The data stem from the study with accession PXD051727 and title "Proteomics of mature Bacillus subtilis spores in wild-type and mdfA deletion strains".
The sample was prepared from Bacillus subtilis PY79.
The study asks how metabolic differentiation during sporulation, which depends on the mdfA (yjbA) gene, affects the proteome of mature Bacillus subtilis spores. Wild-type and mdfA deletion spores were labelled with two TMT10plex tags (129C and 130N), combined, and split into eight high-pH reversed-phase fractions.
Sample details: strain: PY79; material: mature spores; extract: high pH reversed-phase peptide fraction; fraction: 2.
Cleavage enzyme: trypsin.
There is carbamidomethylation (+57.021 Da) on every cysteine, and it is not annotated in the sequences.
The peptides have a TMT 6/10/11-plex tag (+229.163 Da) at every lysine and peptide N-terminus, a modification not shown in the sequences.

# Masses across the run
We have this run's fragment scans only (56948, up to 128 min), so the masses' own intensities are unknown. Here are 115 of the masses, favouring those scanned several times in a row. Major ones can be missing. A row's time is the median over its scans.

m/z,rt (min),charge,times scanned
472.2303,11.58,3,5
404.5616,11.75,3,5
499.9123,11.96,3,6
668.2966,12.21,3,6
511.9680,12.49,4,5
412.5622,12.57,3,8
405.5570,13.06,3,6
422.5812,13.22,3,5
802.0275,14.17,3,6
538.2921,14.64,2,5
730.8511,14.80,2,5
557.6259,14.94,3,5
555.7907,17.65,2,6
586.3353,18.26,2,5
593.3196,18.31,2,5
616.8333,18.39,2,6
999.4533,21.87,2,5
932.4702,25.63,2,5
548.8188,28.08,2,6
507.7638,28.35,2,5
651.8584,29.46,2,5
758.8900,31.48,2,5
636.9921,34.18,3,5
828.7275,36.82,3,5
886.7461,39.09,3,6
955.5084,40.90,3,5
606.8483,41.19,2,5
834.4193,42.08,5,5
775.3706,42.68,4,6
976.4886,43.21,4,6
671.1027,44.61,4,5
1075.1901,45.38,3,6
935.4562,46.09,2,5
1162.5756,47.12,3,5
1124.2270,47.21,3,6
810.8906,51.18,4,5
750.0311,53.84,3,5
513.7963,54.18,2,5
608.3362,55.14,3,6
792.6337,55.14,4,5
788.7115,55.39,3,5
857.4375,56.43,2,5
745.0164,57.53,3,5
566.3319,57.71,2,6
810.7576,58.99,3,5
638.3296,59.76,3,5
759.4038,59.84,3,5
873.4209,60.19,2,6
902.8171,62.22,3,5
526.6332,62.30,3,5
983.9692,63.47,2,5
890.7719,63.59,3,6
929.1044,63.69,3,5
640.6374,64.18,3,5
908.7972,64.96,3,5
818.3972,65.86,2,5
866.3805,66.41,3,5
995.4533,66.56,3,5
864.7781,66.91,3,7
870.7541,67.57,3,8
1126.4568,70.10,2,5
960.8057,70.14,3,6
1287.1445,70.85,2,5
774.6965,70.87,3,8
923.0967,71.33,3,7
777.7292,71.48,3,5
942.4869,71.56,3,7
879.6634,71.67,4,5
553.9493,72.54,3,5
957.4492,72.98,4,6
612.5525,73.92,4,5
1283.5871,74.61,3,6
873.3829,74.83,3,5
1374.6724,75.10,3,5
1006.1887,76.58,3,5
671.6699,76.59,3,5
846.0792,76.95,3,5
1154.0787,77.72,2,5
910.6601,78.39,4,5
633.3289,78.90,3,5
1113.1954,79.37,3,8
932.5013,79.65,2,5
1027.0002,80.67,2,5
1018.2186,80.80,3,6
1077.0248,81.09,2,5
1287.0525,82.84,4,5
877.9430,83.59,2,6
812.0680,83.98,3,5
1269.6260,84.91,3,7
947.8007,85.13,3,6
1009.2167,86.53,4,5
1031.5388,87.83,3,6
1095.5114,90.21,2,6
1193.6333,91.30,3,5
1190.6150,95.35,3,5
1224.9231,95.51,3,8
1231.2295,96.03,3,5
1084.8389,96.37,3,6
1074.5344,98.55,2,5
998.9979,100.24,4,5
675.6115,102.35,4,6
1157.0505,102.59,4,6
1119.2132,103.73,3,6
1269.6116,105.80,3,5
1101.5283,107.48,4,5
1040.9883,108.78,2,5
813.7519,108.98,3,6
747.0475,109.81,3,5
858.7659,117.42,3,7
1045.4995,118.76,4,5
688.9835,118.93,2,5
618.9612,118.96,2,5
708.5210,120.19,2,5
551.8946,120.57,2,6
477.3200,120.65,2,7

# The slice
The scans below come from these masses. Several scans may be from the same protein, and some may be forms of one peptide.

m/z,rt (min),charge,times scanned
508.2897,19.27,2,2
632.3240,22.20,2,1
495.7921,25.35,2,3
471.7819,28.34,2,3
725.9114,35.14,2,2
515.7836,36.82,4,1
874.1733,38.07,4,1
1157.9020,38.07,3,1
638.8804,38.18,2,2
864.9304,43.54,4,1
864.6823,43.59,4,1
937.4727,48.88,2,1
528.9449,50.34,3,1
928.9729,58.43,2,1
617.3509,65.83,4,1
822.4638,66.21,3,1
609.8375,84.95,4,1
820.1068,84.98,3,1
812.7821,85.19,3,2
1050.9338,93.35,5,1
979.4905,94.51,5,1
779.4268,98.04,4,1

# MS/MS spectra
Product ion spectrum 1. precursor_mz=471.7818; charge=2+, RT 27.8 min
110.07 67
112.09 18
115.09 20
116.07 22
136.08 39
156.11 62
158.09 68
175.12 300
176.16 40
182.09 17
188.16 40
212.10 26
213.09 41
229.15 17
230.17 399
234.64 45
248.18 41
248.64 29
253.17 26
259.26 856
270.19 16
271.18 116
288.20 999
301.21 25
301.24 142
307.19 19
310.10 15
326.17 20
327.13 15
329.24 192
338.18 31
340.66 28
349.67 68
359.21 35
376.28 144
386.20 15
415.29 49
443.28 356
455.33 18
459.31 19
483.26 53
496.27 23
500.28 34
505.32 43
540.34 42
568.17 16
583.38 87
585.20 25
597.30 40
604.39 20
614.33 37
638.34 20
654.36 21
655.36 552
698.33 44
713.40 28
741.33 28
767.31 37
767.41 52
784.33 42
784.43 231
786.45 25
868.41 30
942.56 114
Assignment: AAAPDLR
Assignment confidence: 0.75
Could also be: none of these (0.25)
Assigned peaks:
imm(R-17) 112.09
y(1)-17 158.09
y(1) 175.12
int PD 213.09
intact tag 230.17
y(2)-18 270.19
y(2)-17 271.18
y(2) 288.20
b(1) 301.21
int PDL 326.17
y(3)-17 386.20
a(3) 415.29
b(3) 443.28
y(4)-17 483.26
y(4) 500.28
b(4) 540.34
b(5) 655.36
prec 942.56

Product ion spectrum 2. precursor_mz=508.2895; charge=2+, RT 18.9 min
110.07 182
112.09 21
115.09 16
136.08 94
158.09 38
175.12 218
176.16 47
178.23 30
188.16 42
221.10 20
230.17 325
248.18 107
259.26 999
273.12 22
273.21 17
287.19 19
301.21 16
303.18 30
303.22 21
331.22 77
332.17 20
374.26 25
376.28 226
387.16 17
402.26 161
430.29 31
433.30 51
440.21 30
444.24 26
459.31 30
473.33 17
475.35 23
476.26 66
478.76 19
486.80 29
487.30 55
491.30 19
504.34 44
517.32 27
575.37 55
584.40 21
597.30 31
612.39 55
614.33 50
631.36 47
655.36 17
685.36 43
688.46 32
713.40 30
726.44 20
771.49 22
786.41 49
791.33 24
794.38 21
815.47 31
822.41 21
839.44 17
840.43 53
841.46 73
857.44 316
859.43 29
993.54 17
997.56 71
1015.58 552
Assignment: TAPLNDR
Assignment confidence: 0.99
From: Bifunctional cytochrome P450/NADPH--P450 reductase 1 (cypD, O08394)
Assigned peaks:
imm(R-17) 112.09
y(1)-17 158.09
y(1) 175.12
intact tag 230.17
y(2)-17 273.12
a(1) 303.22
b(1) 331.22
a(2) 374.26
y(3)-17 387.16
b(2) 402.26
a(4) 584.40
y(5)-17 597.30
b(4) 612.39
y(5) 614.33
y(6) 685.36
b(5) 726.44
b(6) 841.46
prec 1015.58

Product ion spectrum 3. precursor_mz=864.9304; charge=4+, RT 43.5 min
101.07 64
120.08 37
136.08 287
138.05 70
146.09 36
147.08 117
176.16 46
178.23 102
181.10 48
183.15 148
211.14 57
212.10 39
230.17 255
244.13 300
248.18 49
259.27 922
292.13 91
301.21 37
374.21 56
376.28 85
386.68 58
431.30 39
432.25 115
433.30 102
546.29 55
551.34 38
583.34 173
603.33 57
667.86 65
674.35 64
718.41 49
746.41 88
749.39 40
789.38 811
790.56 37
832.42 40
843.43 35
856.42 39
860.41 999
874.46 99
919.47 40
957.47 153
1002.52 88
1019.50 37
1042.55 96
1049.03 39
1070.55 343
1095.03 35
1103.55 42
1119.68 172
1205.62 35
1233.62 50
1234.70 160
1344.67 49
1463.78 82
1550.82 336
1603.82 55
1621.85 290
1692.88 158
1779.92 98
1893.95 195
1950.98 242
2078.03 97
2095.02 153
Assignment: AMNQDAPIYQGSGGGSAASNDDEEAKGK via the M+1 peak
Assignment confidence: 0.98
From: PTS system fructose-specific EIIABC component (fruA, P71012)
Assigned peaks:
imm(Q) 101.07
imm(Y) 136.08
int PI-28 183.15
int PI 211.14
intact tag 230.17
int YQ 292.13
b(1) 301.21
int PIY 374.21
y(1) 376.28
y(4)(2+) 431.30
b(2) 432.25
y(2) 433.30
b(3) 546.29
y(6)-18(2+) 551.34
b(4) 674.35
b(5) 789.38
y(3) 790.56
a(6) 832.42
b(6) 860.41
b(7) 957.47
y(17)(2+) 1019.50
a(8) 1042.55
b(8) 1070.55
y(6) 1119.68
a(9) 1205.62
b(9) 1233.62
y(7) 1234.70
y(9) 1463.78
y(10) 1550.82
y(11)-18 1603.82
y(11) 1621.85
y(12) 1692.88
y(13) 1779.92
y(15) 1893.95
y(16) 1950.98
y(18) 2095.02

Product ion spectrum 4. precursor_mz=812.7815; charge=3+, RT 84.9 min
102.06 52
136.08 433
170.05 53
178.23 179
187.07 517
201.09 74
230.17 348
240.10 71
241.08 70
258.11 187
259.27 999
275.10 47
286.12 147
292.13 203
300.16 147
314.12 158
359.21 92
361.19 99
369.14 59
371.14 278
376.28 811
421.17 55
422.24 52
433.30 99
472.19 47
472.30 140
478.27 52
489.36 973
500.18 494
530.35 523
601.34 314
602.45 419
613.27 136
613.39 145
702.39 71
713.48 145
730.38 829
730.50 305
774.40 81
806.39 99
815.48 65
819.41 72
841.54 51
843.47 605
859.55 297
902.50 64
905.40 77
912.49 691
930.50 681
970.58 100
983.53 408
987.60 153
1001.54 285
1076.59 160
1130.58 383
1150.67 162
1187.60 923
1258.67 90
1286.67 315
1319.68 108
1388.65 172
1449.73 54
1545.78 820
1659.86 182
Assignment: ELEELSAEGVYQEQILK
Assignment confidence: 0.99
From: Bifunctional cytochrome P450/NADPH--P450 reductase 1 (cypD, O08394)
Assigned peaks:
imm(E) 102.06
imm(Y) 136.08
int EG 187.07
int AE 201.09
intact tag 230.17
int QE-18 240.10
int QE 258.11
int YQ 292.13
b(1) 359.21
y(1) 376.28
int YQE 421.17
b(2) 472.30
y(2) 489.36
b(3) 601.34
y(3) 602.45
a(4) 702.39
y(4)-17 713.48
b(4) 730.38
y(4) 730.50
a(5) 815.48
y(5)-18 841.54
b(5) 843.47
y(5) 859.55
a(6) 902.50
b(6)-18 912.49
b(6) 930.50
y(6)-17 970.58
b(7)-18 983.53
y(6) 987.60
b(7) 1001.54
b(8) 1130.58
y(7) 1150.67
b(9) 1187.60
a(10) 1258.67
b(10) 1286.67
b(11) 1449.73

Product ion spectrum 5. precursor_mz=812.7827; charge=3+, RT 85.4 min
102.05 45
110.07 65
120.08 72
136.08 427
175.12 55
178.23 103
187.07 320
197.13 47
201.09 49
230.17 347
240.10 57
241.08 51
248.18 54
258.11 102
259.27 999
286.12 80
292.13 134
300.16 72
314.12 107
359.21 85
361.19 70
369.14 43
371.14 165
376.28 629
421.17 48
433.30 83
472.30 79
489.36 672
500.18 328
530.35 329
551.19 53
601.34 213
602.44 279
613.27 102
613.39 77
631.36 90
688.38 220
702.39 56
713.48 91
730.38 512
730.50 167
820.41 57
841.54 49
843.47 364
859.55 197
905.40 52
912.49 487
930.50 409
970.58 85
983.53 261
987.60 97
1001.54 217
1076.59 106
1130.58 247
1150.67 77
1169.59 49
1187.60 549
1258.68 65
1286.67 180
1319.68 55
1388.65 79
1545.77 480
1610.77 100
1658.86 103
Same precursor as scan 4. The peaks in common include that scan's b(10), y(1), y(2), y(3), y(4), y(5), y(6) and y(7).
Assignment: ELEELSAEGVYQEQILK
Assignment confidence: 0.99
From: Bifunctional cytochrome P450/NADPH--P450 reductase 1 (cypD, O08394)
Assigned peaks:
imm(E) 102.05
imm(Y) 136.08
int EG 187.07
int AE 201.09
intact tag 230.17
int QE-18 240.10
int QE 258.11
int YQ 292.13
b(1) 359.21
y(1) 376.28
int YQE 421.17
b(2) 472.30
y(2) 489.36
b(3) 601.34
y(3) 602.44
a(4) 702.39
y(4)-17 713.48
b(4) 730.38
y(4) 730.50
y(5)-18 841.54
b(5) 843.47
y(5) 859.55
b(6)-18 912.49
b(6) 930.50
y(6)-17 970.58
b(7)-18 983.53
y(6) 987.60
b(7) 1001.54
b(8) 1130.58
y(7) 1150.67
b(9)-18 1169.59
b(9) 1187.60
a(10) 1258.68
b(10) 1286.67

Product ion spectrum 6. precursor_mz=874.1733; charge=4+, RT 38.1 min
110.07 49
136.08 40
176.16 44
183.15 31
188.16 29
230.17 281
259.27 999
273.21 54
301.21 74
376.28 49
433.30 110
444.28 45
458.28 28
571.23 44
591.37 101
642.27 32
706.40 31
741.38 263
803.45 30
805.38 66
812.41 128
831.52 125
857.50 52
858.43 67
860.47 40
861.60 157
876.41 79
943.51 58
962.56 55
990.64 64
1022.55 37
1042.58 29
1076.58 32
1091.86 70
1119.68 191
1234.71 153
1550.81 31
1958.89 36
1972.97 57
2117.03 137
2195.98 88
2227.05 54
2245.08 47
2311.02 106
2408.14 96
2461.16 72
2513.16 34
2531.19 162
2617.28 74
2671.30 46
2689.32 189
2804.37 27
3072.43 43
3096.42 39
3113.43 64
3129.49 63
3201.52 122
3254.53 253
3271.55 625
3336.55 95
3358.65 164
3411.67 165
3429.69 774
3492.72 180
Assignment: AM(ox)NQDAPIYQGSGGGSAASNDDEEAKGK + a sodium ion in place of a proton (+21.982 Da) (site open)
Assignment confidence: 0.90
From: PTS system fructose-specific EIIABC component (fruA, P71012)
Assigned peaks:
imm(Y) 136.08
intact tag 230.17
a(1) 273.21
b(1) 301.21
y(1) 376.28
y(2) 433.30
b(5)-64 741.38
b(5) 805.38
b(6)-64 812.41
y(4) 861.60
b(6) 876.41
y(5) 990.64
b(8)-64 1022.55
y(6) 1119.68
y(7) 1234.71
y(16) 1972.97
y(18) 2117.03
b(21)-64 2195.98
y(19)-18 2227.05
y(19) 2245.08
b(22)-64 2311.02
y(20) 2408.14
y(23)-18 2671.30
y(23) 2689.32
y(27)-64 3129.49

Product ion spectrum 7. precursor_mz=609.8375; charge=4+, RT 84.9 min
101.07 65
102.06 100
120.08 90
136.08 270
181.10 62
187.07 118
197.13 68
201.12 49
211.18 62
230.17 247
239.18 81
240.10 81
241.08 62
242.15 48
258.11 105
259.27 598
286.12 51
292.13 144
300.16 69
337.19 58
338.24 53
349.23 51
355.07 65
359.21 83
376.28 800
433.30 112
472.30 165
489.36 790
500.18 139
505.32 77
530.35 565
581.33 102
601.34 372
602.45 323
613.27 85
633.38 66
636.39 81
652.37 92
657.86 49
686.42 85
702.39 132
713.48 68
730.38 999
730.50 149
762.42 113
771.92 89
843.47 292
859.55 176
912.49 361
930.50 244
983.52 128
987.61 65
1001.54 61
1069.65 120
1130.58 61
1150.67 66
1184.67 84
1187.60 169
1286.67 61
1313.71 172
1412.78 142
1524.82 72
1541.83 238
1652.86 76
Same neutral mass as scan 4, in a different charge state and at about the same time. The peaks in common include scan 4's b(10), y(1), y(2), y(3), y(4), y(5), y(6) and y(7).
Assignment: ELEELSAEGVYQEQILK
Assignment confidence: 0.99
From: Bifunctional cytochrome P450/NADPH--P450 reductase 1 (cypD, O08394)
Assigned peaks:
imm(Q) 101.07
imm(E) 102.06
imm(Y) 136.08
int EG 187.07
int LS 201.12
intact tag 230.17
int QE-18 240.10
int QI 242.15
int QE 258.11
int YQ 292.13
b(1) 359.21
y(1) 376.28
b(2) 472.30
y(2) 489.36
b(3) 601.34
y(3) 602.45
a(4) 702.39
y(4)-17 713.48
b(4) 730.38
y(4) 730.50
b(5) 843.47
y(5) 859.55
b(6)-18 912.49
b(6) 930.50
b(7)-18 983.52
y(6) 987.61
b(7) 1001.54
b(8) 1130.58
y(7) 1150.67
b(9) 1187.60
b(10) 1286.67

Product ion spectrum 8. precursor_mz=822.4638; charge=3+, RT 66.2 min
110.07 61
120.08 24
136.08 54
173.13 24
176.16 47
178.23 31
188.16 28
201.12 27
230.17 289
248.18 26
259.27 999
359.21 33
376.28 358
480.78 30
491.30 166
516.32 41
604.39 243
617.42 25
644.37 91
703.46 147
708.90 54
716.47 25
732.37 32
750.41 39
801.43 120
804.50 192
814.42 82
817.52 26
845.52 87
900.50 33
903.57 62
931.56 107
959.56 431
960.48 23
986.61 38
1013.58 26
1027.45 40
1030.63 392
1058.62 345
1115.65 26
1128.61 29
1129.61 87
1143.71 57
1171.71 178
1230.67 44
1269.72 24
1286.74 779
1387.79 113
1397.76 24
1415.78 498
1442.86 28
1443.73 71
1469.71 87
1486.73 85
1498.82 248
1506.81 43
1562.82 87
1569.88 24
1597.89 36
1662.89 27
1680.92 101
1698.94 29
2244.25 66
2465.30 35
Assignment: EKENVIDEM(ox)VTVLDK
Assignment confidence: 0.99
From: PTS system fructose-specific EIIABC component (fruA, P71012)
Assigned peaks:
int VT-28 173.13
int VT 201.12
intact tag 230.17
b(1) 359.21
y(1) 376.28
y(2) 491.30
y(3) 604.39
y(4) 703.46
b(2) 716.47
y(5) 804.50
a(3) 817.52
b(3) 845.52
y(6) 903.57
a(4) 931.56
b(4) 959.56
y(7)-64 986.61
a(5) 1030.63
b(5) 1058.62
y(8)-64 1115.65
a(6) 1143.71
b(6) 1171.71
y(9)-64 1230.67
b(7)-17 1269.72
b(7) 1286.74
a(8) 1387.79
b(8)-18 1397.76
b(8) 1415.78
b(9)-64 1498.82
b(9) 1562.82
b(10)-64 1597.89
b(11)-64 1698.94

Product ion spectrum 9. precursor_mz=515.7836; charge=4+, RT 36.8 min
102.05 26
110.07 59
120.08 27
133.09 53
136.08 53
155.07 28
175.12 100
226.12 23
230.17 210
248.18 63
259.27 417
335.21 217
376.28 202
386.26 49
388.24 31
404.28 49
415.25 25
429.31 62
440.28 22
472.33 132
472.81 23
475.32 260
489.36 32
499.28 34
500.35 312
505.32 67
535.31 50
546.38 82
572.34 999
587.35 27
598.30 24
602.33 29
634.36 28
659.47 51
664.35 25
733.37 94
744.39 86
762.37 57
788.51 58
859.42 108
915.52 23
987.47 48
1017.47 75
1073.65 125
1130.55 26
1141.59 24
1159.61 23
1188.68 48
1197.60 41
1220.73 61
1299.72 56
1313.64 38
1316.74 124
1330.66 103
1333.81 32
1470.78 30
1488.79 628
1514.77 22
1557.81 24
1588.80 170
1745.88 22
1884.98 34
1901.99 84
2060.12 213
Assignment: RAN(deam)GDQDEKDLLAR
Assignment confidence: 0.99
From: Bifunctional cytochrome P450/NADPH--P450 reductase 1 (cypD, O08394)
Assigned peaks:
imm(E) 102.05
y(1) 175.12
intact tag 230.17
a(2) 429.31
b(2)-17 440.28
y(4) 472.33
y(6)(2+) 472.81
b(3) 572.34
y(5) 587.35
int DEK 602.33
b(5) 744.39
b(7) 987.47
y(7) 1073.65
y(8) 1188.68
y(9)-17 1299.72
y(9) 1316.74
y(11)-18 1470.78
y(11) 1488.79
b(10) 1588.80
prec 2060.12

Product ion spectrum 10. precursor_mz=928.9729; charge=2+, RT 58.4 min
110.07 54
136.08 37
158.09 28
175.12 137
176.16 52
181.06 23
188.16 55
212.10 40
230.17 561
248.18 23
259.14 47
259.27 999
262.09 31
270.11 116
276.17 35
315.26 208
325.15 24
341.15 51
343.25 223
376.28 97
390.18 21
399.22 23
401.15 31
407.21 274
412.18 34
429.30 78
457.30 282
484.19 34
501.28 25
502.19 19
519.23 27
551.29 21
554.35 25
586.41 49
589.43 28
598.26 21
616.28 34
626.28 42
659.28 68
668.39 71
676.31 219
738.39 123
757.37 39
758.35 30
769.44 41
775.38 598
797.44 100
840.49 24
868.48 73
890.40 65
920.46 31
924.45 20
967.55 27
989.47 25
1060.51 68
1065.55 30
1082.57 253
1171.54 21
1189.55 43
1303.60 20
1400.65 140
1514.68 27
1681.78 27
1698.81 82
Assignment: LNPNEAVDVPGDMTR
Assignment confidence: 0.99
From: Bifunctional cytochrome P450/NADPH--P450 reductase 1 (cypD, O08394)
Assigned peaks:
y(1)-17 158.09
y(1) 175.12
int NP 212.10
intact tag 230.17
y(2)-17 259.14
int PGD 270.11
y(2) 276.17
a(1) 315.26
int PNE 341.15
b(1) 343.25
y(3)-17 390.18
int PGDM 401.15
y(3) 407.21
int PNEA 412.18
a(2) 429.30
b(2) 457.30
int PGDMT 502.19
b(3) 554.35
int PNEAVD 626.28
y(6)-17 659.28
b(4) 668.39
y(6) 676.31
y(7)-18 757.37
y(7)-17 758.35
a(5) 769.44
y(7) 775.38
b(5) 797.44
b(6) 868.48
y(8) 890.40
prec-17(2+) 920.46
b(7) 967.55
y(9) 989.47
y(10) 1060.51
b(8)-17 1065.55
b(8) 1082.57
y(11)-18 1171.54
y(11) 1189.55
y(12) 1303.60
y(13) 1400.65
y(14) 1514.68

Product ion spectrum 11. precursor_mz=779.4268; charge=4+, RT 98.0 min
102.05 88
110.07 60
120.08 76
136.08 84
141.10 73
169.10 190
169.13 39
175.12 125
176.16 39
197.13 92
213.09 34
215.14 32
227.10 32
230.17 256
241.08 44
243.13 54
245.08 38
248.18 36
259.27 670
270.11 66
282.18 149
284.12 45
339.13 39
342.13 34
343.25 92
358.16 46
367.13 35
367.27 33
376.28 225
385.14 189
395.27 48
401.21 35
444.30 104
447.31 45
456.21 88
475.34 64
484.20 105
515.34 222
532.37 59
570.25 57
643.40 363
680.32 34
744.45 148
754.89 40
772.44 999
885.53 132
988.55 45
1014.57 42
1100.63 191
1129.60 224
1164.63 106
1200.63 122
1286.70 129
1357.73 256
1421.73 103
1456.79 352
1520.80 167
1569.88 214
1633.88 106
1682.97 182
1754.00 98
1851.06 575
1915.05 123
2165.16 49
Assignment: LTAQEIEDAPAIIVAADKQVEM(ox)ER
Assignment confidence: 0.99
From: PTS system fructose-specific EIIABC component (fruA, P71012)
Assigned peaks:
imm(E) 102.05
y(1) 175.12
intact tag 230.17
int PAI 282.18
int DAP 284.12
b(1) 343.25
int IED 358.16
int PAII 395.27
b(2) 444.30
b(3) 515.34
b(4) 643.40
a(5) 744.45
b(5) 772.44
b(6) 885.53
b(7) 1014.57
y(7)-64 1100.63
b(8) 1129.60
y(7) 1164.63
b(9) 1200.63
y(9)-64 1286.70
y(10)-64 1357.73
y(10) 1421.73
y(11)-64 1456.79
y(11) 1520.80
y(12)-64 1569.88
y(12) 1633.88
y(13)-64 1682.97
y(14)-64 1754.00
y(15)-64 1851.06
y(15) 1915.05

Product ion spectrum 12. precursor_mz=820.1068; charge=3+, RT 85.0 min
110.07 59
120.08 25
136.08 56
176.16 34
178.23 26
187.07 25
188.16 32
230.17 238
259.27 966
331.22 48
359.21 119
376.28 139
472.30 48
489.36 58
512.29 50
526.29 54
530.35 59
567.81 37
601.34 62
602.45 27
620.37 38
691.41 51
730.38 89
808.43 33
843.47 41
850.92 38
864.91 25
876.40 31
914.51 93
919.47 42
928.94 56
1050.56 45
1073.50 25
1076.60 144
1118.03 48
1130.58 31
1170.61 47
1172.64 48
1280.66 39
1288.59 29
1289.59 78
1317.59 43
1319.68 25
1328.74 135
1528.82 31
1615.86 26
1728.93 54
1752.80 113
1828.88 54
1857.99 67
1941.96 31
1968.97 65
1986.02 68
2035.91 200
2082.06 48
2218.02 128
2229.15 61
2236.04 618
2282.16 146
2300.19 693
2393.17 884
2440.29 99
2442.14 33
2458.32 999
Against scan 5, this peptide measures about 21.97 Da heavier. The peaks in common include scan 5's b(2), b(3), b(4), b(5), b(8), y(1), y(2) and y(3). Moved by the same mass: scan 5's y(7) to 1172.64.
Assignment: ELEELSAEGVYQEQILK plus a sodium ion in place of a proton (+21.982 Da), site not determined
Assignment confidence: 0.90
From: Bifunctional cytochrome P450/NADPH--P450 reductase 1 (cypD, O08394)
Assigned peaks:
imm(Y) 136.08
intact tag 230.17
a(1) 331.22
b(1) 359.21
y(1) 376.28
b(2) 472.30
y(2) 489.36
b(3) 601.34
y(3) 602.45
b(4) 730.38
y(12)(2+) 808.43
b(5) 843.47
y(16)(2+) 1050.56
b(8) 1130.58
y(7) 1172.64
y(9) 1328.74
y(11) 1528.82
y(12) 1615.86
y(13) 1728.93
y(14) 1857.99
prec 2458.32

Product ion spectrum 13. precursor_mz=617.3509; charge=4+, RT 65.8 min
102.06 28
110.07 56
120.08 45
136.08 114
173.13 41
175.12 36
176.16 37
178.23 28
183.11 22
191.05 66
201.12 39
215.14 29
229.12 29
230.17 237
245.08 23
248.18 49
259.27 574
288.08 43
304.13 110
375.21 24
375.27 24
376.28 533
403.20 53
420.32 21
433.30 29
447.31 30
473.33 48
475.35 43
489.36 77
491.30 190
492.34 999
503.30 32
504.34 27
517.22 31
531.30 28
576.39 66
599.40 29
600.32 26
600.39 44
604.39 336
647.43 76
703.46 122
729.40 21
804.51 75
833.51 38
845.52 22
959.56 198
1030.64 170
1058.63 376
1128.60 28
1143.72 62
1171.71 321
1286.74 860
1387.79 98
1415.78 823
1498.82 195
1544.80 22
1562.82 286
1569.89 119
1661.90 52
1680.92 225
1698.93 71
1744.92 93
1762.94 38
Assignment: EKENVIDEM(ox)VTVLDK via the M+1 peak
Assignment confidence: 0.99
From: PTS system fructose-specific EIIABC component (fruA, P71012)
Assigned peaks:
imm(E) 102.06
int VT-28 173.13
int VT-18 183.11
int VT 201.12
int ID 229.12
intact tag 230.17
int DE 245.08
y(1) 376.28
y(2) 491.30
y(3) 604.39
y(4) 703.46
y(5) 804.51
b(3) 845.52
b(4) 959.56
a(5) 1030.64
b(5) 1058.63
a(6) 1143.72
b(6) 1171.71
b(7) 1286.74
a(8) 1387.79
b(8) 1415.78
b(9)-64 1498.82
b(9)-18 1544.80
b(9) 1562.82
b(10) 1661.90
b(11)-64 1698.93
b(11)-18 1744.92
b(11) 1762.94

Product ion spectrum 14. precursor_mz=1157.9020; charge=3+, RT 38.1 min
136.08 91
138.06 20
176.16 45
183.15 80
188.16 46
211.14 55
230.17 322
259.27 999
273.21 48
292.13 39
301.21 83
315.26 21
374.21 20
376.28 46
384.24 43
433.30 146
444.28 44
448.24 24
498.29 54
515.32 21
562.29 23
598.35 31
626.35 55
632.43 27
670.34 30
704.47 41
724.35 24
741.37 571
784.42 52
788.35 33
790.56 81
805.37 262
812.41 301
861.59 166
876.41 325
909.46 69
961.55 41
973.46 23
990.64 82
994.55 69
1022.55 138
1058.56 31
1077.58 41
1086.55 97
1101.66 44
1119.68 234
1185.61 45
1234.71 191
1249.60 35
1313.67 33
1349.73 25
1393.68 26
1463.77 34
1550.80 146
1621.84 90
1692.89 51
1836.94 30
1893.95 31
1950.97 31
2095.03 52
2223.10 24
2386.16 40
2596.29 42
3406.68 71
Relative to scan 6, the neutral mass is about 21.98 Da lighter. The peaks in common include scan 6's b(5), b(6), y(1), y(2), y(4), y(5), y(6) and y(7). Moved by the same mass: that scan's y(16) to 1950.97, y(18) to 2095.03, y(19) to 2223.10, y(20) to 2386.16.
Assignment: AM(ox)NQDAPIYQGSGGGSAASNDDEEAKGK
Assignment confidence: 0.99
From: PTS system fructose-specific EIIABC component (fruA, P71012)
Assigned peaks:
imm(Y) 136.08
int PI-28 183.15
int PI 211.14
intact tag 230.17
a(1) 273.21
int YQ 292.13
b(1) 301.21
int PIY 374.21
y(1) 376.28
b(2)-64 384.24
y(2) 433.30
b(2) 448.24
b(3)-64 498.29
b(3) 562.29
b(4)-64 626.35
b(5)-64 741.37
b(5)-17 788.35
y(3) 790.56
b(5) 805.37
b(6)-64 812.41
y(4) 861.59
b(6) 876.41
b(7)-64 909.46
b(7) 973.46
y(5) 990.64
b(8)-64 1022.55
a(8) 1058.56
b(8) 1086.55
y(6) 1119.68
b(9)-64 1185.61
y(7) 1234.71
b(9) 1249.60
b(10)-64 1313.67
y(8) 1349.73
y(9) 1463.77
y(10) 1550.80
y(11) 1621.84
y(12) 1692.89
y(14) 1836.94
y(15) 1893.95
y(16) 1950.97
y(18) 2095.03
y(19) 2223.10
y(20) 2386.16
y(22) 2596.29

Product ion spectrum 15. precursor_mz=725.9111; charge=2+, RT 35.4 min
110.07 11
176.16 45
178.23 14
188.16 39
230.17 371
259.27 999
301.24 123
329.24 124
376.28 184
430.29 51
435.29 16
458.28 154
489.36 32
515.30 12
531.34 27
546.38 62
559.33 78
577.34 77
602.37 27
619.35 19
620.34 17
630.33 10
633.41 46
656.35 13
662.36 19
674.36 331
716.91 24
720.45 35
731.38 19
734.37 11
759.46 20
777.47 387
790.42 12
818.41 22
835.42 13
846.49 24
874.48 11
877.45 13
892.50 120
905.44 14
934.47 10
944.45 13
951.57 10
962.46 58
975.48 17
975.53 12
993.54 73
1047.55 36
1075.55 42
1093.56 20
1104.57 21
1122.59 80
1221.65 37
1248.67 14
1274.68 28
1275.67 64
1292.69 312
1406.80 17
Assignment: VETN(deam)GSSGIK
Assignment confidence: 0.99
From: PTS system fructose-specific EIIABC component (fruA, P71012)
Assigned peaks:
intact tag 230.17
a(1) 301.24
b(1) 329.24
y(1) 376.28
a(2) 430.29
b(2) 458.28
y(2) 489.36
a(3) 531.34
y(3) 546.38
b(3) 559.33
y(4) 633.41
b(4)-18 656.35
b(4) 674.36
prec-18(2+) 716.91
y(5) 720.45
b(5) 731.38
y(6)-18 759.46
y(6) 777.47
a(6) 790.42
b(6) 818.41
y(7)-18 874.48
a(7) 877.45
y(7) 892.50
b(7) 905.44
a(8) 934.47
b(8)-18 944.45
b(8) 962.46
y(8)-18 975.53
y(8) 993.54
a(9) 1047.55
b(9) 1075.55
y(9)-18 1104.57
y(9) 1122.59

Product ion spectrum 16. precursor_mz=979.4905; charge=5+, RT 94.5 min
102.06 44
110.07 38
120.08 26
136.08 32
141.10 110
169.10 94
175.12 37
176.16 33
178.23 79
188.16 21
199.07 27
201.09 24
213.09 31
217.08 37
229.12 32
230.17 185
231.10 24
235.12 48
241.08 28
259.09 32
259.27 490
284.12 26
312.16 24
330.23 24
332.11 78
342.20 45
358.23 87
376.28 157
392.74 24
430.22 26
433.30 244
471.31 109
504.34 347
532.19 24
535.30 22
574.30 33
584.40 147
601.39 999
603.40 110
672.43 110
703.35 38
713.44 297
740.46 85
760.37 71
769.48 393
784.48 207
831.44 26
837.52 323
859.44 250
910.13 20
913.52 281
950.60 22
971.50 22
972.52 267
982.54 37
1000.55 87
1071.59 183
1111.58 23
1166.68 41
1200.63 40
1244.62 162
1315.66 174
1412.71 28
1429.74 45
Assignment: QLLEAESEDAIIDIINQHDKDDDEEEEEEEAAPAPAGK
Assignment confidence: 0.90
From: PTS system fructose-specific EIIABC component (fruA, P71012)
Assigned peaks:
imm(E) 102.06
imm(H) 110.07
int AP-28 141.10
int AP 169.10
int ES-18 199.07
int EA 201.09
int ES 217.08
int ID 229.12
intact tag 230.17
int EE-28 231.10
int EE-18 241.08
int EE 259.09
a(1) 330.23
int SED 332.11
int IID 342.20
b(1) 358.23
y(1) 376.28
y(2) 433.30
b(2) 471.31
y(3) 504.34
b(3) 584.40
y(4) 601.39
y(5) 672.43
b(4) 713.44
y(6) 769.48
b(5) 784.48
b(6) 913.52
b(7)-18 982.54
b(7) 1000.55
b(8)-18 1111.58
b(9) 1244.62
b(10) 1315.66
Probably mixed in: QTDEGVIVETEIDLSELPHVQK, 3+, precursor 979.87. Ions: b(3) 574.30, y(3) 603.40, b(4) 703.35, y(4) 740.46, b(5) 760.37, y(5) 837.52, b(6) 859.44, y(6) 950.60, b(7) 972.52, b(8) 1071.59, y(8) 1166.68, b(9) 1200.63

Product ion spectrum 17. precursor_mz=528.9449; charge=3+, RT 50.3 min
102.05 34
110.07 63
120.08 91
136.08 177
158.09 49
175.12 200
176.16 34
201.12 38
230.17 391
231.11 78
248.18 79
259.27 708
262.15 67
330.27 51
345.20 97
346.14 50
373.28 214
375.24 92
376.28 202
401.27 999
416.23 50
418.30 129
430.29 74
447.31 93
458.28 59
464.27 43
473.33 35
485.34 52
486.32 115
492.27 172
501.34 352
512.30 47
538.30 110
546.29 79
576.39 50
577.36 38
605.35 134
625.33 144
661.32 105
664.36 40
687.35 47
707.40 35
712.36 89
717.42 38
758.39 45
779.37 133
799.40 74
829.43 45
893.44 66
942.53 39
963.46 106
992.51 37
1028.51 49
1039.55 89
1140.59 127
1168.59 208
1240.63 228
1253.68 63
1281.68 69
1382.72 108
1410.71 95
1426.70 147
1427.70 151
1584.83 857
Assignment: DFIYRDELER
Assignment confidence: 0.99
From: Bifunctional cytochrome P450/NADPH--P450 reductase 1 (cypD, O08394)
Assigned peaks:
imm(E) 102.05
imm(F) 120.08
imm(Y) 136.08
y(1)-17 158.09
y(1) 175.12
intact tag 230.17
b(1) 345.20
a(2) 464.27
b(2) 492.27
y(4) 546.29
a(3) 577.36
b(3) 605.35
y(5) 661.32
y(7)-17 963.46
b(6) 1039.55
a(7) 1140.59
b(7) 1168.59
y(9) 1240.63
a(8) 1253.68
b(8) 1281.68
a(9) 1382.72
b(9) 1410.71
prec 1584.83

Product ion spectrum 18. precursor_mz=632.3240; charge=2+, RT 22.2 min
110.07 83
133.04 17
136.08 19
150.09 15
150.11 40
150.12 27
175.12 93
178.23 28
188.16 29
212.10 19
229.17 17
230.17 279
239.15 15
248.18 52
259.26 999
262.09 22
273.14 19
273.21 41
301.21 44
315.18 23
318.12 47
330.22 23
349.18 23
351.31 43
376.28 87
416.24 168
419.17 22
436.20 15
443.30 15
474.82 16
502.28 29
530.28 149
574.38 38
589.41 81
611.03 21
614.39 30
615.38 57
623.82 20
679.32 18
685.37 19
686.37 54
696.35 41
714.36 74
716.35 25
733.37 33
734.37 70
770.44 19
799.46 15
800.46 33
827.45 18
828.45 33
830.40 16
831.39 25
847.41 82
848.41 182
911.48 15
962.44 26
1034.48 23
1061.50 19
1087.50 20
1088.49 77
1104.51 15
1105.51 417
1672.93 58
Assignment: ADNPSLTCR via the M+1 peak
Assignment confidence: 0.99
From: Riboflavin biosynthesis protein RibD (ribD, P17618)
Assigned peaks:
imm(C(cam)) 133.04
y(1) 175.12
intact tag 230.17
a(1) 273.21
b(1) 301.21
y(2)-17 318.12
b(2) 416.24
y(3)-17 419.17
y(3) 436.20
a(3) 502.28
b(3) 530.28
b(5)-18 696.35
b(5) 714.36
y(6) 733.37
y(6) iso1 734.37
a(6) 799.46
a(6) iso1 800.46
b(6) 827.45
b(6) iso1 828.45
y(7) 847.41
y(7) iso1 848.41
y(8) 962.44

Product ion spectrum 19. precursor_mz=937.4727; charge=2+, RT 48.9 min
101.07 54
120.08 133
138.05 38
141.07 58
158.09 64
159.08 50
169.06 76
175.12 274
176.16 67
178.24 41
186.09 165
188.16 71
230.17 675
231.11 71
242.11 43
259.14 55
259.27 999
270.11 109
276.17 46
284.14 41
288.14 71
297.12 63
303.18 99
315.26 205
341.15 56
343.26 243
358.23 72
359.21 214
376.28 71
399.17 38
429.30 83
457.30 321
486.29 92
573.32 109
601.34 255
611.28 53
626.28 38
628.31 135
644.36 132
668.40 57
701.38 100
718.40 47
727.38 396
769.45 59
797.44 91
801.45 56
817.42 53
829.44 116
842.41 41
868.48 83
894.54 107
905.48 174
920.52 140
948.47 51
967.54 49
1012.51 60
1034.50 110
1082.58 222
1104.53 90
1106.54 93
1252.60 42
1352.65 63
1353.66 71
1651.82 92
Assignment: LNPNEAVDVPGDM(ox)TR via the M+1 peak
Assignment confidence: 0.75
Could also be: LNPNEAVDVP(ox)GDMTR via the M+1 peak (0.20)
Positional isomers that this scan does not fully resolve.
From: Bifunctional cytochrome P450/NADPH--P450 reductase 1 (cypD, O08394)
Assigned peaks (top candidate):
y(1)-17 158.09
y(1) 175.12
intact tag 230.17
y(2)-17 259.14
int PGD 270.11
y(2) 276.17
a(1) 315.26
int PNE 341.15
b(1) 343.26
y(3)-64 359.21
a(2) 429.30
b(2) 457.30
int PNEAVD 626.28
y(6)-64 628.31
b(4) 668.40
y(7)-64 727.38
a(5) 769.45
b(5) 797.44
y(8)-64 842.41
b(6) 868.48
b(7) 967.54
y(10)-64 1012.51
b(8) 1082.58
y(13)-64 1352.65
y(13)-64 iso1 1353.66

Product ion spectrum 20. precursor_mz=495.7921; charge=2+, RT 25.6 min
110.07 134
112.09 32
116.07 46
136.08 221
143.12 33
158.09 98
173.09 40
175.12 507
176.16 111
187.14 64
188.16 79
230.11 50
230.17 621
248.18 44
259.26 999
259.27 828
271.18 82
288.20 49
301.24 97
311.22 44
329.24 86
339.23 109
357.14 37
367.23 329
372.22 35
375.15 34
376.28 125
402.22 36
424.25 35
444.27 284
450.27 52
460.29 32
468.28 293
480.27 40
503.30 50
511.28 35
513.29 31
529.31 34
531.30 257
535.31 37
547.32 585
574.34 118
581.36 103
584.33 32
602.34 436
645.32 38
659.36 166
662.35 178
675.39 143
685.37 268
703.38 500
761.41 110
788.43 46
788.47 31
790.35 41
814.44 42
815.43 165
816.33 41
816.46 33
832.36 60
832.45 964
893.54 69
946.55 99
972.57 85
Assignment: VDSATIR
Assignment confidence: 0.99
From: Redox-sensing transcriptional repressor Rex (rex, O05521)
Assigned peaks:
imm(R-17) 112.09
y(1)-17 158.09
y(1) 175.12
intact tag 230.17
y(2)-17 271.18
y(2) 288.20
a(1) 301.24
b(1) 329.24
y(3)-17 372.22
int DSAT 375.15
b(2) 444.27
y(4) 460.29
a(3) 503.30
b(3)-18 513.29
y(5)-18 529.31
b(3) 531.30
y(5) 547.32
a(4) 574.34
b(4)-18 584.33
b(4) 602.34
y(6)-17 645.32
y(6) 662.35
a(5) 675.39
b(5)-18 685.37
b(5) 703.38
b(6) 816.46

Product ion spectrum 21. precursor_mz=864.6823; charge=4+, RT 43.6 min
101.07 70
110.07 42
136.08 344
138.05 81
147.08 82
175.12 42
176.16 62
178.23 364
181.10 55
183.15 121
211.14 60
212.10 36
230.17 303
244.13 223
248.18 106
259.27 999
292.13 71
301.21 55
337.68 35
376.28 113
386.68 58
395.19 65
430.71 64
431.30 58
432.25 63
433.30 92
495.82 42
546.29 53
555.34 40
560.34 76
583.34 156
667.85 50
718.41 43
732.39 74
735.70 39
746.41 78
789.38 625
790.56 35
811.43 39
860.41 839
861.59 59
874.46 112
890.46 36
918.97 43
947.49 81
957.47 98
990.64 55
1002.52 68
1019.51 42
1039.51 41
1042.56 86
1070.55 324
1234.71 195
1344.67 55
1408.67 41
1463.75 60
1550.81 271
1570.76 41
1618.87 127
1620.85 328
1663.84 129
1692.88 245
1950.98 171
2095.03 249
Compared with scan 14, this peptide measures about 15.98 Da lighter. Shared peaks include that scan's y(3), y(4), y(5), y(7), y(10), y(12), y(16) and y(18). Shifted by that mass: that scan's b(3) to 546.29, b(5) to 789.38, b(6) to 860.41, b(7) to 957.47, b(8) to 1070.55.
Assignment: AMNQDAPIYQGSGGGSAASNDDEEAKGK
Assignment confidence: 0.99
From: PTS system fructose-specific EIIABC component (fruA, P71012)
Assigned peaks:
imm(Q) 101.07
imm(Y) 136.08
int PI-28 183.15
int PI 211.14
intact tag 230.17
int YQ 292.13
b(1) 301.21
y(1) 376.28
y(4)(2+) 431.30
b(2) 432.25
y(2) 433.30
y(5)(2+) 495.82
b(3) 546.29
y(6)(2+) 560.34
y(9)(2+) 732.39
b(5) 789.38
y(3) 790.56
y(11)(2+) 811.43
b(6) 860.41
y(4) 861.59
y(13)(2+) 890.46
y(14)(2+) 918.97
y(15)(2+) 947.49
b(7) 957.47
y(5) 990.64
y(17)(2+) 1019.51
y(18)-17(2+) 1039.51
a(8) 1042.56
b(8) 1070.55
y(7) 1234.71
y(10) 1550.81
y(12) 1692.88
y(16) 1950.98
y(18) 2095.03

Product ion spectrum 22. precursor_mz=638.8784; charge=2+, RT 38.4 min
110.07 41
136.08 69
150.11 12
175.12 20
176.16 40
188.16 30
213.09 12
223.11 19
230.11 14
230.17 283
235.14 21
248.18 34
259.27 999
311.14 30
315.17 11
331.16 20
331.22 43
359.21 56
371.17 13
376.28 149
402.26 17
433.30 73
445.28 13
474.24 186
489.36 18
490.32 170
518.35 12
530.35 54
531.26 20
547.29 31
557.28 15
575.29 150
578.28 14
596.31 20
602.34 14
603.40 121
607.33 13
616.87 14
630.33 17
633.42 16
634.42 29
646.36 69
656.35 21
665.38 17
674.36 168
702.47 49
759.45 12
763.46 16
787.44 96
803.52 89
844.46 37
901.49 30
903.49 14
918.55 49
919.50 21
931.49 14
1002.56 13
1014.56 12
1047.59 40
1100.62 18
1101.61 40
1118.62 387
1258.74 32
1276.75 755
Assignment: EDTVIGGK
Assignment confidence: 0.99
From: Bifunctional cytochrome P450/NADPH--P450 reductase 1 (cypD, O08394)
Assigned peaks:
intact tag 230.17
a(1) 331.22
b(1) 359.21
y(1) 376.28
y(2) 433.30
b(2) 474.24
y(3) 490.32
a(3) 547.29
b(3)-18 557.28
b(3) 575.29
y(4) 603.40
a(4) 646.36
b(4)-18 656.35
b(4) 674.36
y(5) 702.47
a(5) 759.45
b(5) 787.44
y(6) 803.52
b(6) 844.46
b(7) 901.49
y(7) 918.55
prec 1276.75

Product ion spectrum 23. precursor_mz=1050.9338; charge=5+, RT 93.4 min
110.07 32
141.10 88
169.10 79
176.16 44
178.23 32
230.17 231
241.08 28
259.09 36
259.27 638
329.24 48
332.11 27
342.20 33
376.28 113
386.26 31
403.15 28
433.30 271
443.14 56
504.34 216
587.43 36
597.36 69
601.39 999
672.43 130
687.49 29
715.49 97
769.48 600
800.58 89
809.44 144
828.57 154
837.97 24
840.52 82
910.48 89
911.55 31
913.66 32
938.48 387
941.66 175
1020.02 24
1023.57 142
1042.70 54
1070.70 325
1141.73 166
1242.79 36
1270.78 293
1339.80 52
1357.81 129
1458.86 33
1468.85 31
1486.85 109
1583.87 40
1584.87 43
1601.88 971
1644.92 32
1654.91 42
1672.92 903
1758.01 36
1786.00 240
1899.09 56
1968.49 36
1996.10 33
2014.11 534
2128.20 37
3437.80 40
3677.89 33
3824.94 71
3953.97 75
Relative to scan 16, this peptide measures about 357.22 Da heavier. Shared peaks include that scan's y(1), y(2), y(3), y(4), y(5) and y(6).
Assignment: KQLLEAESEDAIIDIINQHDKDDDEEEEEEEAAPAPAGK
Assignment confidence: 0.99
From: PTS system fructose-specific EIIABC component (fruA, P71012)
Assigned peaks:
imm(H) 110.07
int AP-28 141.10
int AP 169.10
intact tag 230.17
int EE-18 241.08
int EE 259.09
int SED 332.11
int IID 342.20
y(1) 376.28
int SEDA 403.15
y(2) 433.30
y(3) 504.34
b(1) 587.43
y(4) 601.39
y(5) 672.43
a(2) 687.49
b(2) 715.49
y(6) 769.48
a(3) 800.58
b(3) 828.57
y(7) 840.52
y(8) 911.55
a(4) 913.66
b(4) 941.66
y(9)-17 1023.57
a(5) 1042.70
b(5) 1070.70
b(6) 1141.73
a(7) 1242.79
b(7) 1270.78
b(8)-18 1339.80
b(8) 1357.81
a(9) 1458.86
b(9)-18 1468.85
b(9) 1486.85
b(10)-18 1583.87
b(10)-18 iso1 1584.87
b(10) 1601.88
a(11) 1644.92
b(11)-18 1654.91
b(11) 1672.92
a(12) 1758.01
b(12) 1786.00
b(13) 1899.09
b(28)-17(2+) 1968.49
b(14)-18 1996.10
b(14) 2014.11
b(26)-17 3677.89

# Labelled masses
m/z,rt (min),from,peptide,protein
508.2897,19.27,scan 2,TAPLNDR,cypD
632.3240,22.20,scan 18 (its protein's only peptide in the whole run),ADNPSLTCR via the M+1 peak,ribD (rests on one peptide)
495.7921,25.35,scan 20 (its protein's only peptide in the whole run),VDSATIR,rex (rests on one peptide)
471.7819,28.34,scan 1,AAAPDLR (uncertain),-
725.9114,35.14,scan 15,VETN(deam)GSSGIK,fruA
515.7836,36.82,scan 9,RAN(deam)GDQDEKDLLAR,cypD
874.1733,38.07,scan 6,AM(ox)NQDAPIYQGSGGGSAASNDDEEAKGK + a sodium ion in place of a proton (+21.982 Da) (site open),fruA
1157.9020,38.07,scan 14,AM(ox)NQDAPIYQGSGGGSAASNDDEEAKGK,fruA
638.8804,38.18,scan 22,EDTVIGGK,cypD
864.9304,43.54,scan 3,AMNQDAPIYQGSGGGSAASNDDEEAKGK via the M+1 peak,fruA
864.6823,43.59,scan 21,AMNQDAPIYQGSGGGSAASNDDEEAKGK,fruA
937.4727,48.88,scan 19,LNPNEAVDVPGDM(ox)TR via the M+1 peak (site uncertain),cypD
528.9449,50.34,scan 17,DFIYRDELER,cypD
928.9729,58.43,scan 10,LNPNEAVDVPGDMTR,cypD
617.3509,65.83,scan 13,EKENVIDEM(ox)VTVLDK via the M+1 peak,fruA
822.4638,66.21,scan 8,EKENVIDEM(ox)VTVLDK,fruA
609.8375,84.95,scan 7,ELEELSAEGVYQEQILK,cypD
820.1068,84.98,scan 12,ELEELSAEGVYQEQILK with a sodium ion in place of a proton (+21.982 Da) (unlocalised),cypD
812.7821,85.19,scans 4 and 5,ELEELSAEGVYQEQILK,cypD
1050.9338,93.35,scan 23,KQLLEAESEDAIIDIINQHDKDDDEEEEEEEAAPAPAGK,fruA
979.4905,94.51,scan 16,QLLEAESEDAIIDIINQHDKDDDEEEEEEEAAPAPAGK,fruA
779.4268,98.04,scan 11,LTAQEIEDAPAIIVAADKQVEM(ox)ER,fruA

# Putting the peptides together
- Scans 2, 4, 5, 7, 9, 10, 12, 17, 19 and 22: 6 peptides of Bifunctional cytochrome P450/NADPH--P450 reductase 1 (cypD, O08394). These scans cover residues 135-149, 226-239, 340-347, 524-530, 792-808 and 954-963 of its 1061 residues.
- Scans 3, 6, 8, 11, 13, 14, 15, 16, 21 and 23: 6 peptides of PTS system fructose-specific EIIABC component (fruA, P71012). These scans cover residues 20-34, 131-169, 205-214, 217-240 and 265-292 of its 635 residues.